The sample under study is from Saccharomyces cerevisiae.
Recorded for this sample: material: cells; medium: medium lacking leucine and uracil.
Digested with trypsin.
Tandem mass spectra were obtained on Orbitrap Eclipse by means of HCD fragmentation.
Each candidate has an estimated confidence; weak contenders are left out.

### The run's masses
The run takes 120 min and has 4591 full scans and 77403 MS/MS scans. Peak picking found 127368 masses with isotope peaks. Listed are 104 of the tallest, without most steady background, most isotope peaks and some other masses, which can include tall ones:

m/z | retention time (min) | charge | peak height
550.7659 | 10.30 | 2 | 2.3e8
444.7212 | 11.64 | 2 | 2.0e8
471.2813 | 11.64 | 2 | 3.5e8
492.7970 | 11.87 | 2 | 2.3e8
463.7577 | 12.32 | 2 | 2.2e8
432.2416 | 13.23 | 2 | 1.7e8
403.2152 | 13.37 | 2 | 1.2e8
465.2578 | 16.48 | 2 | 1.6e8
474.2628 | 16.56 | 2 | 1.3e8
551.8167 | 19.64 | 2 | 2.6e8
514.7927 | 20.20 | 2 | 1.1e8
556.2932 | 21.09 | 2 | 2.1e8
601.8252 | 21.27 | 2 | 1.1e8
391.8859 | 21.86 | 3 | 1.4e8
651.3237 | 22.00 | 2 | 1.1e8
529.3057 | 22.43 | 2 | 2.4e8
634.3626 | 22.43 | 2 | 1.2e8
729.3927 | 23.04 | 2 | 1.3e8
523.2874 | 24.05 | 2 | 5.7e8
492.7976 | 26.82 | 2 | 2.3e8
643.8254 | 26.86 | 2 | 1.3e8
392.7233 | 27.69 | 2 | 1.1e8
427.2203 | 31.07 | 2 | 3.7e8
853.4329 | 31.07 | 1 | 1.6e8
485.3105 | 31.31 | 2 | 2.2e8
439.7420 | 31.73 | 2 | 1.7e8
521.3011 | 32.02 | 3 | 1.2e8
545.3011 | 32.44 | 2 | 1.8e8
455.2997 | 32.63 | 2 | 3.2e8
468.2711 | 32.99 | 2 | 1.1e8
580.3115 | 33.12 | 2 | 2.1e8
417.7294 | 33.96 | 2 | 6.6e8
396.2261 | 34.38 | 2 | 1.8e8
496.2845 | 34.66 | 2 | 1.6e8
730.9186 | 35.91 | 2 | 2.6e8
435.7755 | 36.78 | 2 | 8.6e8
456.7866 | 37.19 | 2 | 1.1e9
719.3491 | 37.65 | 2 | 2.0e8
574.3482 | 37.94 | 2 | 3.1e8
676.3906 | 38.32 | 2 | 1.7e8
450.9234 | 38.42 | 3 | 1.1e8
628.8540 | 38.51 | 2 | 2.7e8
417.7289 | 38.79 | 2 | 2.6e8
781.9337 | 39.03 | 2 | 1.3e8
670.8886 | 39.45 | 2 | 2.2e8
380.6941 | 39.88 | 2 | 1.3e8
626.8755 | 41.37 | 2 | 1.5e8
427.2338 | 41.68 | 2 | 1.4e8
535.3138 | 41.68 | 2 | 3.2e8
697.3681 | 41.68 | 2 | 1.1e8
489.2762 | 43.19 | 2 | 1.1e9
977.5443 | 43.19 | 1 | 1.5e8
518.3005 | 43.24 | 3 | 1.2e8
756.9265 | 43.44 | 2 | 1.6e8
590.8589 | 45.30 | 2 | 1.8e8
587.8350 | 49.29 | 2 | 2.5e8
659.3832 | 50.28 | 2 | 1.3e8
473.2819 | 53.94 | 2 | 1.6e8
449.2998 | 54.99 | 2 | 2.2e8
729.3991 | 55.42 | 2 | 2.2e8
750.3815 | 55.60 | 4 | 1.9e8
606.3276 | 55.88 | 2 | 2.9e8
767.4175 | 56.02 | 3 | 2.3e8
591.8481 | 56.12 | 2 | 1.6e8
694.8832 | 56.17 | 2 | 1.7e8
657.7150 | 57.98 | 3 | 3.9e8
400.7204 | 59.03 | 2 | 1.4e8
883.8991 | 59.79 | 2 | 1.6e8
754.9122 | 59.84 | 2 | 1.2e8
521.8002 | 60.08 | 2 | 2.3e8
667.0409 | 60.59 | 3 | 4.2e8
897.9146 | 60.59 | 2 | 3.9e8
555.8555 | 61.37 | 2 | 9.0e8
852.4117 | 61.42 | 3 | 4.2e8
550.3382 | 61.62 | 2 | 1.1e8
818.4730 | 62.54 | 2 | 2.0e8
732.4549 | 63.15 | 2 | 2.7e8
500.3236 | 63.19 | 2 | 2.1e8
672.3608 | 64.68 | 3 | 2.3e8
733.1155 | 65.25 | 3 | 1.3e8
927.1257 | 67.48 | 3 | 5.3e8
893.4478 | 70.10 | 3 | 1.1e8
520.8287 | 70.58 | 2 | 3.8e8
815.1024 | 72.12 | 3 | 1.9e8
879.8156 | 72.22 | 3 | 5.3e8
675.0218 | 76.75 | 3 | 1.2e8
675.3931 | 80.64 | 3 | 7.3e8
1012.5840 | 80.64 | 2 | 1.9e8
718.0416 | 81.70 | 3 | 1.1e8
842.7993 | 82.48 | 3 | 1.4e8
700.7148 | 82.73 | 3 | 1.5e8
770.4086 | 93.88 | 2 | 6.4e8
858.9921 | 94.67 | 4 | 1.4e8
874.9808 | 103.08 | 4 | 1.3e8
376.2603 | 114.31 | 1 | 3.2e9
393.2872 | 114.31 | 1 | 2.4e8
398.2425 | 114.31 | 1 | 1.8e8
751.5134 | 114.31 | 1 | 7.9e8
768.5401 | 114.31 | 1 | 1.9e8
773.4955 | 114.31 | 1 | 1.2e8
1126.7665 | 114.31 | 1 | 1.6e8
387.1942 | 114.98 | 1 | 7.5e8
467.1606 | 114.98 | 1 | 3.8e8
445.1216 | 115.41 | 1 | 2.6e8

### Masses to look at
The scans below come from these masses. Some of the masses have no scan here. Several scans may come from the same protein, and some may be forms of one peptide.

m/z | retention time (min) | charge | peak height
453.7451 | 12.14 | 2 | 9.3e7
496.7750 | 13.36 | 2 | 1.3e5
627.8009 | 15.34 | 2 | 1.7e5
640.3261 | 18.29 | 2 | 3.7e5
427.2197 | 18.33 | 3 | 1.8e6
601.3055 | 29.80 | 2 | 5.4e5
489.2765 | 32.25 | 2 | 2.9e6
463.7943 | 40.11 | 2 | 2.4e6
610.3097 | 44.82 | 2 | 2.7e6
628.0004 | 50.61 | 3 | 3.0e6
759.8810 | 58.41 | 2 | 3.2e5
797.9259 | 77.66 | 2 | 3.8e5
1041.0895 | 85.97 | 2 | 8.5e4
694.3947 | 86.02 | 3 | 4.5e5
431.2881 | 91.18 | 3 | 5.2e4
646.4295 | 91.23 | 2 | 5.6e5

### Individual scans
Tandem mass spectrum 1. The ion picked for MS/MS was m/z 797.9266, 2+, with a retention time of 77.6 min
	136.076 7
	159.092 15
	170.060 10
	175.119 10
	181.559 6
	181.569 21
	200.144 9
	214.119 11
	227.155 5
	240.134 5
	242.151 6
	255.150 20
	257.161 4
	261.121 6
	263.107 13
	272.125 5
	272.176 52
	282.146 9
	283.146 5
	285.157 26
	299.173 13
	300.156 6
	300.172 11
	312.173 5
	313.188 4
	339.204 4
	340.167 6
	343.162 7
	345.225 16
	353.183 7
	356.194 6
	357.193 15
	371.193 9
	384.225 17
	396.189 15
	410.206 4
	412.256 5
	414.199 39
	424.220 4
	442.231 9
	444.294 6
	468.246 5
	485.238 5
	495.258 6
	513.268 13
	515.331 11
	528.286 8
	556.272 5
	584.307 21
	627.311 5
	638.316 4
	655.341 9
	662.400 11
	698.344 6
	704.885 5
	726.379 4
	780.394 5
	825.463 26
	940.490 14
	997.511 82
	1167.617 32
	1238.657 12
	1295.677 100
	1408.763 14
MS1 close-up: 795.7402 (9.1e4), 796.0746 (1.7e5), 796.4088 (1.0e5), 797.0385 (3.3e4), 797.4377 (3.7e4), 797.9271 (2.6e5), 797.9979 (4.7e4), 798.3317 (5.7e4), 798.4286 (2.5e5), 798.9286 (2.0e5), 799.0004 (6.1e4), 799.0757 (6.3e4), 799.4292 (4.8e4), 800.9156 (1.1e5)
First choice: WLGAK[Acetyl]GDYFAVGLR, probability 99%
From: Protein MAK11 (MAK11, P20484)
Fragment assignments: 175.12 (y1), 345.23 (y3), 444.29 (y4), 515.33 (y5), 662.40 (y6), 825.46 (y7), 940.49 (y8), 997.51 (y9), 1167.62 (y10), 584.31 (y10^2), 1238.66 (y11), 1295.68 (y12), 1408.76 (y13), 704.89 (y13^2), 300.17 (b2), 357.19 (b3), 272.18 (a2), 242.15 (int(AK[Acetyl])), 299.17 (int(GAK[Acetyl])), 343.16 (int(K[Acetyl]GD)), 356.19 (int(GAK[Acetyl]G)), 412.26 (int(LGAK[Acetyl])), 414.20 (int(AK[Acetyl]GD)), 136.08 (imm(Y)), 159.09 (imm(W))

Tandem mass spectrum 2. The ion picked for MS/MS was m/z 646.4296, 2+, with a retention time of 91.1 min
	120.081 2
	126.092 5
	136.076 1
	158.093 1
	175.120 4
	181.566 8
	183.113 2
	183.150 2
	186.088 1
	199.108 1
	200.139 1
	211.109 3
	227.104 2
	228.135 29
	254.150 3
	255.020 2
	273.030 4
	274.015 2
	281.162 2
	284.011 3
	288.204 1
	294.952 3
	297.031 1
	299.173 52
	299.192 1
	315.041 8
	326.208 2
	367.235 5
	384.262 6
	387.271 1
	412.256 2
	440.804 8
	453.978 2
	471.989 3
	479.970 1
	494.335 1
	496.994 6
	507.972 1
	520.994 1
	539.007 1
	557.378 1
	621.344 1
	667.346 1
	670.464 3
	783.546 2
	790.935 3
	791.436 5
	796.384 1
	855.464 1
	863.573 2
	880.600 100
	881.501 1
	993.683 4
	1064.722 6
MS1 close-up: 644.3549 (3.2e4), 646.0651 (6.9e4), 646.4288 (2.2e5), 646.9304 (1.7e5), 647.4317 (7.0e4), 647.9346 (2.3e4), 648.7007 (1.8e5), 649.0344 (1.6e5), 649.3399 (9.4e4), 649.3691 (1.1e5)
First choice: LNAIPLLK[Acetyl]VLR, probability 99%
From: Mediator of RNA polymerase II transcription subunit 5 (NUT1, P53114)
Fragment assignments: 175.12 (y1), 288.20 (y2), 387.27 (y3), 557.38 (y4), 670.46 (y5), 783.55 (y6), 880.60 (y7), 440.80 (y7^2), 993.68 (y8), 1064.72 (y9), 228.14 (b2), 299.17 (b3), 412.26 (b4), 158.09 (y1-NH3), 863.57 (y7-NH3), 211.11 (b2-NH3), 281.16 (b3-H2O), 200.14 (a2), 384.26 (a4), 186.09 (int(NA)), 494.34 (int(PLLK[Acetyl])), 126.09 (imm(K(ac)-NH3))

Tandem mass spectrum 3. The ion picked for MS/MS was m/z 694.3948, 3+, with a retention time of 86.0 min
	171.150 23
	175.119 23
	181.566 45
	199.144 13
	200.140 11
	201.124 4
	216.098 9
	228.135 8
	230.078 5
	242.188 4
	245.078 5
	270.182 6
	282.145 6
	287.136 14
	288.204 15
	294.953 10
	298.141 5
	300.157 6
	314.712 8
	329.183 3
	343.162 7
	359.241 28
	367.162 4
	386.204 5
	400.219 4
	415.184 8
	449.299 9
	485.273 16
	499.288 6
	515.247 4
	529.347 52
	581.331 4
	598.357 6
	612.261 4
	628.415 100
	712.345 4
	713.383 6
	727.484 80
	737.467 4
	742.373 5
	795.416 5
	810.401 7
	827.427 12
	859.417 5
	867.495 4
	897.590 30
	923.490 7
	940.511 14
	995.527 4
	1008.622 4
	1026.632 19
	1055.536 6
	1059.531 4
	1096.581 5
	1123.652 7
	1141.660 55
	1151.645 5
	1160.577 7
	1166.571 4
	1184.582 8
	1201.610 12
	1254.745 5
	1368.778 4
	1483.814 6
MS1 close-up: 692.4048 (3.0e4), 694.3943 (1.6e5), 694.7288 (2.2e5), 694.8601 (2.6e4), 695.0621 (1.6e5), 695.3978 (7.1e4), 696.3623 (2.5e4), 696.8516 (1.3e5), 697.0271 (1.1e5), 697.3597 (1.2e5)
First choice: VVTNALDNIDEK[Acetyl]VVK[Acetyl]AIR, probability 90%
From: Mediator of RNA polymerase II transcription subunit 5 (NUT1, P53114)
Fragment assignments: 175.12 (y1), 288.20 (y2), 359.24 (y3), 529.35 (y4), 628.42 (y5), 314.71 (y5^2), 727.48 (y6), 897.59 (y7), 449.30 (y7^2), 1026.63 (y8), 1141.66 (y9), 1254.75 (y10), 1368.78 (y11), 1483.81 (y12), 199.14 (b2), 485.27 (b5), 598.36 (b6), 713.38 (b7), 827.43 (b8), 940.51 (b9), 1055.54 (b10), 1184.58 (b11), 1008.62 (y8-H2O), 1123.65 (y9-H2O), 581.33 (b6-NH3), 810.40 (b8-NH3), 923.49 (b9-NH3), 1166.57 (b11-H2O), 171.15 (a2), 200.14 (int(NI-CO)), 201.12 (int(VT)), 216.10 (int(TN)), 228.14 (int(NI)), 230.08 (int(DN)), 242.19 (int(K[Acetyl]V-CO)), 245.08 (int(DE)), 270.18 (int(K[Acetyl]V)), 282.15 (int(EK[Acetyl]-H2O)), 287.14 (int(TNA)), 300.16 (int(EK[Acetyl])), 343.16 (int(LDN)), 386.20 (int(VTNA)), 400.22 (int(TNAL)), 415.18 (int(DEK[Acetyl]))

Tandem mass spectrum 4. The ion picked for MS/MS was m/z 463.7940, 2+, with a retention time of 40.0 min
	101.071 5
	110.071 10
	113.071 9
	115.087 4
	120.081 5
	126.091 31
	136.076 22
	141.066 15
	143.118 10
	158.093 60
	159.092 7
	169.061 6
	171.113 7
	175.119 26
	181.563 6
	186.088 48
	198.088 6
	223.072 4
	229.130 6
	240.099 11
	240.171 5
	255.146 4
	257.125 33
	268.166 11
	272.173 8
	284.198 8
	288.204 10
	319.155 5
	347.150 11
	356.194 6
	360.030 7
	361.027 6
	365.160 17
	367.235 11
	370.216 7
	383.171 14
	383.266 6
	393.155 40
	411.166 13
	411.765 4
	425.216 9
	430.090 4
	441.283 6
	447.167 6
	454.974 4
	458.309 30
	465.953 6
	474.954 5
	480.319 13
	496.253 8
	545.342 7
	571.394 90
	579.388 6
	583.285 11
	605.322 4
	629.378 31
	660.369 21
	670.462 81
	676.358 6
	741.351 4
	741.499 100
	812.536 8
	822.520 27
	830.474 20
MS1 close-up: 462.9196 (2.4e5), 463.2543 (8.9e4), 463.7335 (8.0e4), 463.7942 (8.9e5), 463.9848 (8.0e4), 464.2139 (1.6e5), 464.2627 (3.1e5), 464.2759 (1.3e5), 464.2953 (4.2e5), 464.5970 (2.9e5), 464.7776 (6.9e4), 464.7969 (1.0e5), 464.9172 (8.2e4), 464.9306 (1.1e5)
First choice: NAAVLK[Acetyl]LR, probability 99%
From: Protein MAK11 (MAK11, P20484)
Fragment assignments: 175.12 (y1), 288.20 (y2), 458.31 (y3), 571.39 (y4), 670.46 (y5), 741.50 (y6), 812.54 (y7), 186.09 (b2), 257.13 (b3), 356.19 (b4), 441.28 (y3-NH3), 169.06 (b2-NH3), 240.10 (b3-NH3), 158.09 (a2), 229.13 (a3), 171.11 (int(AV)), 284.20 (int(LK[Acetyl])), 383.27 (int(VLK[Acetyl])), 126.09 (imm(K(ac)-NH3)), 143.12 (imm(K(ac)))

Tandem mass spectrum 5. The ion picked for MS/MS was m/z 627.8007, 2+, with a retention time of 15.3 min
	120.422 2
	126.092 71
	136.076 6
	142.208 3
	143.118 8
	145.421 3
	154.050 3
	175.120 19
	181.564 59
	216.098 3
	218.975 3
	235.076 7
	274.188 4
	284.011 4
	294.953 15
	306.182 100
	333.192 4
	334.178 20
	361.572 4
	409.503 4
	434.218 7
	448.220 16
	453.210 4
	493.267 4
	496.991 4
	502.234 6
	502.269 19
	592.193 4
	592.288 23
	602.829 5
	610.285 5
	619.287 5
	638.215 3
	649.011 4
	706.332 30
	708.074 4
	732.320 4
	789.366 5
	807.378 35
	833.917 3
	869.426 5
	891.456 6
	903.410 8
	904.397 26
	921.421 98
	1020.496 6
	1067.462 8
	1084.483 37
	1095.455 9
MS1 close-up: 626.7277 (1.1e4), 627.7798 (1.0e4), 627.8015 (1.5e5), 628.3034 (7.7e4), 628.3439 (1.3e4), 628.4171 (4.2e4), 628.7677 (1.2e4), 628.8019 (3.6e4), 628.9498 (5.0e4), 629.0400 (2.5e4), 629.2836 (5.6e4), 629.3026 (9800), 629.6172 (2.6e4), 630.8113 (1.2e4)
First choice: K[Acetyl]YNTNGTC[Carbamidomethyl]VR, probability 99%
From: Protein MAK11 (MAK11, P20484)
Fragment assignments: 175.12 (y1), 274.19 (y2), 434.22 (y3), 592.29 (y5), 706.33 (y6), 807.38 (y7), 921.42 (y8), 1084.48 (y9), 334.18 (b2), 448.22 (b3), 789.37 (y7-H2O), 903.41 (y8-H2O), 904.40 (y8-NH3), 1067.46 (y9-NH3), 143.12 (a1), 306.18 (a2), 619.29 (precursor-NH3^2), 216.10 (int(NT)), 126.09 (imm(K(ac)-NH3)), 136.08 (imm(Y))

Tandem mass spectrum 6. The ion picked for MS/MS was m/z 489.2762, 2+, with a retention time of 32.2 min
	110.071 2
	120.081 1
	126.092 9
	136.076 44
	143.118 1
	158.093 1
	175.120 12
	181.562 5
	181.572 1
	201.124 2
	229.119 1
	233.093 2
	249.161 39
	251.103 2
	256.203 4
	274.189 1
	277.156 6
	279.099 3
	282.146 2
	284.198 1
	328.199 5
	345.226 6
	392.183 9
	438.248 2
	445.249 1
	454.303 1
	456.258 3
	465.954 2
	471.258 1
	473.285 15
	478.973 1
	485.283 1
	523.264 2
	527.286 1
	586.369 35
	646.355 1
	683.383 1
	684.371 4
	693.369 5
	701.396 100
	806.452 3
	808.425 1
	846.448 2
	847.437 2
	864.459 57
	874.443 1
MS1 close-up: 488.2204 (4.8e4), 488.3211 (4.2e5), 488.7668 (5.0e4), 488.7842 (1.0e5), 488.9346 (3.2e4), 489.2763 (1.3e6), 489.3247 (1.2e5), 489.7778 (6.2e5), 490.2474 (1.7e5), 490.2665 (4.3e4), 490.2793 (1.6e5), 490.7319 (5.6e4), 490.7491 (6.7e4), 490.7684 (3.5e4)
First choice: IYDLQK[Acetyl]R, probability 98%
From: Protein MAK11 (MAK11, P20484)
Fragment assignments: 175.12 (y1), 345.23 (y2), 473.29 (y3), 586.37 (y4), 701.40 (y5), 864.46 (y6), 277.16 (b2), 392.18 (b3), 158.09 (y1-NH3), 328.20 (y2-NH3), 456.26 (y3-NH3), 683.38 (y5-H2O), 684.37 (y5-NH3), 846.45 (y6-H2O), 847.44 (y6-NH3), 249.16 (a2), 201.12 (int(DL-CO)), 229.12 (int(DL)), 251.10 (int(YD-CO)), 279.10 (int(YD)), 527.29 (int(DLQK[Acetyl])), 126.09 (imm(K(ac)-NH3)), 136.08 (imm(Y)), 143.12 (imm(K(ac)))

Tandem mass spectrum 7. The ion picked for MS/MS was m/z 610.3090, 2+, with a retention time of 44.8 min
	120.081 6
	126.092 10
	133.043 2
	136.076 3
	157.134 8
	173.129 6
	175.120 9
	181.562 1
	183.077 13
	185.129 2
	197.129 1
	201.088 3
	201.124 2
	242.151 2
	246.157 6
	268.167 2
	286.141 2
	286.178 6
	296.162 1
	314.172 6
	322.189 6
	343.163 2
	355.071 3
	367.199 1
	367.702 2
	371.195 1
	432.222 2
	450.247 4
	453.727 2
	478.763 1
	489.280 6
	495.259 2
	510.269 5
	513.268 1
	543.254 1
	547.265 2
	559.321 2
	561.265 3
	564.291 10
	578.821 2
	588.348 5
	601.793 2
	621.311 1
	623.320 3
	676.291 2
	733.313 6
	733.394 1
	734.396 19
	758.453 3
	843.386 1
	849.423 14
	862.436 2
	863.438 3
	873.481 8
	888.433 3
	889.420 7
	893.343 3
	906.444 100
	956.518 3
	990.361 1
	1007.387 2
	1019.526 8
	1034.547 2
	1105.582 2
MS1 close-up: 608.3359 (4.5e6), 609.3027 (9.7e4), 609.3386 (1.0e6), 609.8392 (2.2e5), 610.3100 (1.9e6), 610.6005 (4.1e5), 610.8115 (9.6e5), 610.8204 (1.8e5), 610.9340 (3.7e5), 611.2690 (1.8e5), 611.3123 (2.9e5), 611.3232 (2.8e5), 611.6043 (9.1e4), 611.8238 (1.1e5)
First choice: [Acetyl]-SAIGDK[Acetyl]NQFR, probability 99%
From: Protein MAK11 (MAK11, P20484)
Fragment assignments: 175.12 (y1), 322.19 (y2), 450.25 (y3), 564.29 (y4), 734.40 (y5), 367.70 (y5^2), 849.42 (y6), 906.44 (y7), 453.73 (y7^2), 1019.53 (y8), 510.27 (y8^2), 201.09 (b2), 314.17 (b3), 371.20 (b4), 547.27 (y4-NH3), 888.43 (y7-H2O), 889.42 (y7-NH3), 183.08 (b2-H2O), 296.16 (b3-H2O), 286.18 (a3), 601.79 (precursor-NH3^2), 157.13 (int(AI-CO)), 185.13 (int(AI)), 242.15 (int(AIG)), 286.14 (int(DK[Acetyl])), 343.16 (int(GDK[Acetyl])), 120.08 (imm(F)), 126.09 (imm(K(ac)-NH3))

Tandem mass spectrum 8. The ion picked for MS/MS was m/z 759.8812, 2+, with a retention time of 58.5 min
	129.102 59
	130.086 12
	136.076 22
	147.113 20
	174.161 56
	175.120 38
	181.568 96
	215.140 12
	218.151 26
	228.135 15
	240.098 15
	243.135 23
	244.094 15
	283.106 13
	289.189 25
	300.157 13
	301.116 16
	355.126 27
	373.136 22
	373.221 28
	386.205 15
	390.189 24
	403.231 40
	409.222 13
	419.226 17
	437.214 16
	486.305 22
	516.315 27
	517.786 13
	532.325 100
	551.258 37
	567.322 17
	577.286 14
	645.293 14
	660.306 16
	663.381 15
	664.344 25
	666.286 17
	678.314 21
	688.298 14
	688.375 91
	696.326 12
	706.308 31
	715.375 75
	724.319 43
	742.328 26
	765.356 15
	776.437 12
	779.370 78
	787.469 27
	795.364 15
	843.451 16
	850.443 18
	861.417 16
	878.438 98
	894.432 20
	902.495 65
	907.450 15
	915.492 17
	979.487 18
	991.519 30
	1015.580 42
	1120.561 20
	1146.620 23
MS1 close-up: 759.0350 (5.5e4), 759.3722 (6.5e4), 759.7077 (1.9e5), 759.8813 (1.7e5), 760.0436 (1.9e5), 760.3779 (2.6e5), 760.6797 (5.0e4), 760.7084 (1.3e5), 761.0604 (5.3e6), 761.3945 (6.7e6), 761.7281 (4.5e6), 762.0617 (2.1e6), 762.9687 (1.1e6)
First choice: EDQMIDTSILPTR, probability 99%
From: Mediator of RNA polymerase II transcription subunit 5 (NUT1, P53114)
Fragment assignments: 175.12 (y1), 373.22 (y3), 486.31 (y4), 787.47 (y7), 902.50 (y8), 1015.58 (y9), 1146.62 (y10), 373.14 (b3), 355.13 (b3-H2O)

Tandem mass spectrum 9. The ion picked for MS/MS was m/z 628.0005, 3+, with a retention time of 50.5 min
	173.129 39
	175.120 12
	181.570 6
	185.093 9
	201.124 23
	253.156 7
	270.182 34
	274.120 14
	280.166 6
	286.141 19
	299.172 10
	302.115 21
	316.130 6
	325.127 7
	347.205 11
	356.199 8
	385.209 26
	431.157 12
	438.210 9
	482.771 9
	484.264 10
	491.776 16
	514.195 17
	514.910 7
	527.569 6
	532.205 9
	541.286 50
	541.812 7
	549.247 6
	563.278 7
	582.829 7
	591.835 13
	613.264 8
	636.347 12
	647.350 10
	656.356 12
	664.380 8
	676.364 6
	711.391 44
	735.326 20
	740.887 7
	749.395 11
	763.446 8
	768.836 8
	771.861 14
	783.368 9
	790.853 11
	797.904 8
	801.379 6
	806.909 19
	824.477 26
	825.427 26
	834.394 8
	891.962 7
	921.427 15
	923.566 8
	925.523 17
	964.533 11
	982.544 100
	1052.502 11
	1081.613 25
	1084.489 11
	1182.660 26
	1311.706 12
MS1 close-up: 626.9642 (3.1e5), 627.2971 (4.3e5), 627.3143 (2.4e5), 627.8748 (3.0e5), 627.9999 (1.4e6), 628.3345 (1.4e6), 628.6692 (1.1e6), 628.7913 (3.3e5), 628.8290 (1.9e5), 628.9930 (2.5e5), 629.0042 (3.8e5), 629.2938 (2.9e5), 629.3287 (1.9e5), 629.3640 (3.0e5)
First choice: VK[Acetyl]DWETVGTLK[Acetyl]GHTAR, probability 90%
From: Protein MAK11 (MAK11, P20484)
Fragment assignments: 175.12 (y1), 347.21 (y3), 484.26 (y4), 541.29 (y5), 711.39 (y6), 356.20 (y6^2), 824.48 (y7), 925.52 (y8), 982.54 (y9), 491.78 (y9^2), 1081.61 (y10), 1182.66 (y11), 591.84 (y11^2), 1311.71 (y12), 656.36 (y12^2), 749.40 (y13^2), 806.91 (y14^2), 891.96 (y15^2), 270.18 (b2), 385.21 (b3), 801.38 (b6), 964.53 (y9-H2O), 482.77 (y9-H2O^2), 582.83 (y11-H2O^2), 647.35 (y12-H2O^2), 740.89 (y13-NH3^2), 797.90 (y14-H2O^2), 253.16 (b2-NH3), 783.37 (b6-H2O), 173.13 (int(TV-CO)), 201.12 (int(TV)), 274.12 (int(DW-CO)), 286.14 (int(K[Acetyl]D)), 302.12 (int(DW)), 316.13 (int(WE)), 431.16 (int(DWE)), 532.21 (int(DWET))

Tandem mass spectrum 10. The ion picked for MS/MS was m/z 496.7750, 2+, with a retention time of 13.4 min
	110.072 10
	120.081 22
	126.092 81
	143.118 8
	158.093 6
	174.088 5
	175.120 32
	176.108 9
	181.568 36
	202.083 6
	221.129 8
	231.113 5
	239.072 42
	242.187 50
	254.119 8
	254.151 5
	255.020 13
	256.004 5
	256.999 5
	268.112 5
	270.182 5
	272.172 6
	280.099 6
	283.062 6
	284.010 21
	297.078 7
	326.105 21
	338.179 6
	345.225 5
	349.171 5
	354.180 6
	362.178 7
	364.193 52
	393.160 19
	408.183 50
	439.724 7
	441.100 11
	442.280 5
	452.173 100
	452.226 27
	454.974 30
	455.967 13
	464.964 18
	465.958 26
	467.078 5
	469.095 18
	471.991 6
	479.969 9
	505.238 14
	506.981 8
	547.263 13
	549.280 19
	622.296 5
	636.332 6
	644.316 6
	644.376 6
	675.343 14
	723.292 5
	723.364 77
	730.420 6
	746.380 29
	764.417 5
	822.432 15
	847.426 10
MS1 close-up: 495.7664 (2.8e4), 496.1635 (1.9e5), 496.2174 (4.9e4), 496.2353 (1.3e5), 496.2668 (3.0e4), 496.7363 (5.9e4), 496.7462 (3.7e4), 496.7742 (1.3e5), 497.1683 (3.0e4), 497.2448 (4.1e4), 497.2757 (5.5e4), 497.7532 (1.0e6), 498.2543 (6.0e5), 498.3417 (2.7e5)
First choice: K[Acetyl]VSSSSSLR, probability 65% or something else, probability 35%
From: Uncharacterized protein JIP4 (JIP4, Q03361), if the peptide is right
Fragment assignments: 175.12 (y1), 636.33 (y6), 723.36 (y7), 822.43 (y8), 270.18 (b2), 158.09 (y1-NH3), 143.12 (a1), 242.19 (a2), 126.09 (imm(K(ac)-NH3))

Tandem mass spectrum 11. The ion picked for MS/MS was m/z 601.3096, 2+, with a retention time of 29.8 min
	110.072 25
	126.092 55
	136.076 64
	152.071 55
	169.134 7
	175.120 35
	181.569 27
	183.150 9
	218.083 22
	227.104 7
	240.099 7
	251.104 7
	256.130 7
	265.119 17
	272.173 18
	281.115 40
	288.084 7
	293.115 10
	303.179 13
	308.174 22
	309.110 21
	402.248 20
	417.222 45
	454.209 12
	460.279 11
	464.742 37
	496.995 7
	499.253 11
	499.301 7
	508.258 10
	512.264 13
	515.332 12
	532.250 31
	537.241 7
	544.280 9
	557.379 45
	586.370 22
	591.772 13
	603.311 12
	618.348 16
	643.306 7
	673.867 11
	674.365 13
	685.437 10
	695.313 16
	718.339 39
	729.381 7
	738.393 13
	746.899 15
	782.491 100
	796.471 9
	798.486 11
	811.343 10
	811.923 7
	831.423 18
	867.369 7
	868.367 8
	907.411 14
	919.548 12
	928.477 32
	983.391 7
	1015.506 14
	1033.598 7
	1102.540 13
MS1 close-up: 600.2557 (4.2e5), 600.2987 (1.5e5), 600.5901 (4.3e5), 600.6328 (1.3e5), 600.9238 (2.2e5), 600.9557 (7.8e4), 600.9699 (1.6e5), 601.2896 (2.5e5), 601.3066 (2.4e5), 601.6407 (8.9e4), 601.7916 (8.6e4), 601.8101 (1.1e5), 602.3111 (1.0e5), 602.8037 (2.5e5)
First choice: VSSPLDEEK[Acetyl]R, probability 99%
From: Uncharacterized protein JIP4 (JIP4, Q03361)
Fragment assignments: 175.12 (y1), 603.31 (y4), 718.34 (y5), 831.42 (y6), 928.48 (y7), 464.74 (y7^2), 1015.51 (y8), 508.26 (y8^2), 1102.54 (y9), 499.25 (y8-H2O^2), 256.13 (b3-H2O), 126.09 (imm(K(ac)-NH3))

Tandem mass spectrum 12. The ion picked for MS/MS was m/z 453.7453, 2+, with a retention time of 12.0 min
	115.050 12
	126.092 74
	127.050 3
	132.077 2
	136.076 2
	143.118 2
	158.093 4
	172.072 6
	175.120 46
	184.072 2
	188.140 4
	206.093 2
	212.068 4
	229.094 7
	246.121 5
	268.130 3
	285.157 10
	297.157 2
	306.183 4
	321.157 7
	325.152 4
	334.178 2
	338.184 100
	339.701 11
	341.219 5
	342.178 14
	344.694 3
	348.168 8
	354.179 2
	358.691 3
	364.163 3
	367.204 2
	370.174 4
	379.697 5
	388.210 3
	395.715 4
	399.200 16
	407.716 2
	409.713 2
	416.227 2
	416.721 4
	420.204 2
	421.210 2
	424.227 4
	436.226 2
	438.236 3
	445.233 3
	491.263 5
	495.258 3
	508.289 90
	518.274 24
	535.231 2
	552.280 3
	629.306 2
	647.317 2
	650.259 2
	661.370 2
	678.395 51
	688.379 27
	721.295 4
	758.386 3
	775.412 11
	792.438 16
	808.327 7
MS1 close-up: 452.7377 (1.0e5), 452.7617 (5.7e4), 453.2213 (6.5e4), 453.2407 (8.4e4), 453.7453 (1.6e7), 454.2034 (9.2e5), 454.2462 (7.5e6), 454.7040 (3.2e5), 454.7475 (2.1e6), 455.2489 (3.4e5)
First choice: no peptide assigned
A peptide near this m/z would explain some peaks: VSADDMNR, charge 2, m/z 454.20; its peaks: 175.12 (y1), 420.20 (y3), 535.23 (y4), 650.26 (y5), 721.30 (y6), 808.33 (y7)

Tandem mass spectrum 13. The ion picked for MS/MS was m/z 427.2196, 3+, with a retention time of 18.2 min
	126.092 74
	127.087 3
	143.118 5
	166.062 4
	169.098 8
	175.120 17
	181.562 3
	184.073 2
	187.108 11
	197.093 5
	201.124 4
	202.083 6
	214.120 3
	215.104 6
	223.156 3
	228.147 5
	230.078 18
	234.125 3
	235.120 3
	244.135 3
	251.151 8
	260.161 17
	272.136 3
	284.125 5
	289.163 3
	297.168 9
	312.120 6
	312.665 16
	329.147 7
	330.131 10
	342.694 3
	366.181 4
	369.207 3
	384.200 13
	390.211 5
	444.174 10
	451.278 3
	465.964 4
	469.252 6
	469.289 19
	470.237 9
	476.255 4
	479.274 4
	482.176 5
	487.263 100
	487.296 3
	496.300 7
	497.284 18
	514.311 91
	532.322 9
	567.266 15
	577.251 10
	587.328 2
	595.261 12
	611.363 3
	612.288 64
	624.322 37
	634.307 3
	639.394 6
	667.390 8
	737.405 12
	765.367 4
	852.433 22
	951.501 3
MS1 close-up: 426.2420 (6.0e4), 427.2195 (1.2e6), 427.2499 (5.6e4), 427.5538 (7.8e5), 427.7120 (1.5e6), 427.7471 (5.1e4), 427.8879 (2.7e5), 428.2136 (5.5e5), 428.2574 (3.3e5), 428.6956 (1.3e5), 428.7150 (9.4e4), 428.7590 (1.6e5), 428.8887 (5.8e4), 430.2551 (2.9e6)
First choice: VNDVDIHPTNR, probability 99%
From: Protein MAK11 (MAK11, P20484)
Fragment assignments: 175.12 (y1), 289.16 (y2), 390.21 (y3), 487.26 (y4), 244.14 (y4^2), 624.32 (y5), 312.67 (y5^2), 737.41 (y6), 369.21 (y6^2), 852.43 (y7), 951.50 (y8), 476.26 (y8^2), 214.12 (b2), 329.15 (b3), 272.14 (y2-NH3), 469.25 (y4-H2O), 470.24 (y4-NH3), 197.09 (b2-NH3), 312.12 (b3-NH3), 330.13 (int(DVD)), 366.18 (int(DIH)), 444.17 (int(NDVD))

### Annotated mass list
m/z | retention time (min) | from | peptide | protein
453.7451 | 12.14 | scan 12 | unknown | -
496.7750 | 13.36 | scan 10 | K[Acetyl]VSSSSSLR (uncertain) | JIP4, if the peptide is right
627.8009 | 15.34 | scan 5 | K[Acetyl]YNTNGTC[Carbamidomethyl]VR | MAK11
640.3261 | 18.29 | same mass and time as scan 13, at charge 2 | VNDVDIHPTNR | MAK11
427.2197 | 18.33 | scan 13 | VNDVDIHPTNR | MAK11
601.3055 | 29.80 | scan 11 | VSSPLDEEK[Acetyl]R | JIP4
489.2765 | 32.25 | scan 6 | IYDLQK[Acetyl]R | MAK11
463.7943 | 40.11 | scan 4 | NAAVLK[Acetyl]LR | MAK11
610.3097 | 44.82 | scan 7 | [Acetyl]-SAIGDK[Acetyl]NQFR | MAK11
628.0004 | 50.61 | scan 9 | VK[Acetyl]DWETVGTLK[Acetyl]GHTAR | MAK11
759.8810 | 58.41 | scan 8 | EDQMIDTSILPTR | NUT1
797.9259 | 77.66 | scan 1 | WLGAK[Acetyl]GDYFAVGLR | MAK11
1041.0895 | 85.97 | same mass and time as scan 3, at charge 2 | VVTNALDNIDEK[Acetyl]VVK[Acetyl]AIR | NUT1
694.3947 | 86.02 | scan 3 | VVTNALDNIDEK[Acetyl]VVK[Acetyl]AIR | NUT1
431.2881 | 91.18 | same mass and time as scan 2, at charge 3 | LNAIPLLK[Acetyl]VLR | NUT1
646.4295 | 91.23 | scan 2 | LNAIPLLK[Acetyl]VLR | NUT1

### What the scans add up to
- Scans 1, 4, 5, 6, 7, 9 and 13: 7 peptides of Protein MAK11 (MAK11, P20484). These scans cover residues 2-11, 76-82, 136-162 and 183-214 of its 414 residues.
- Scans 2, 3 and 8: 3 peptides of Mediator of RNA polymerase II transcription subunit 5 (NUT1, P53114). These scans cover residues 395-412, 464-476 and 814-824 of its 1132 residues.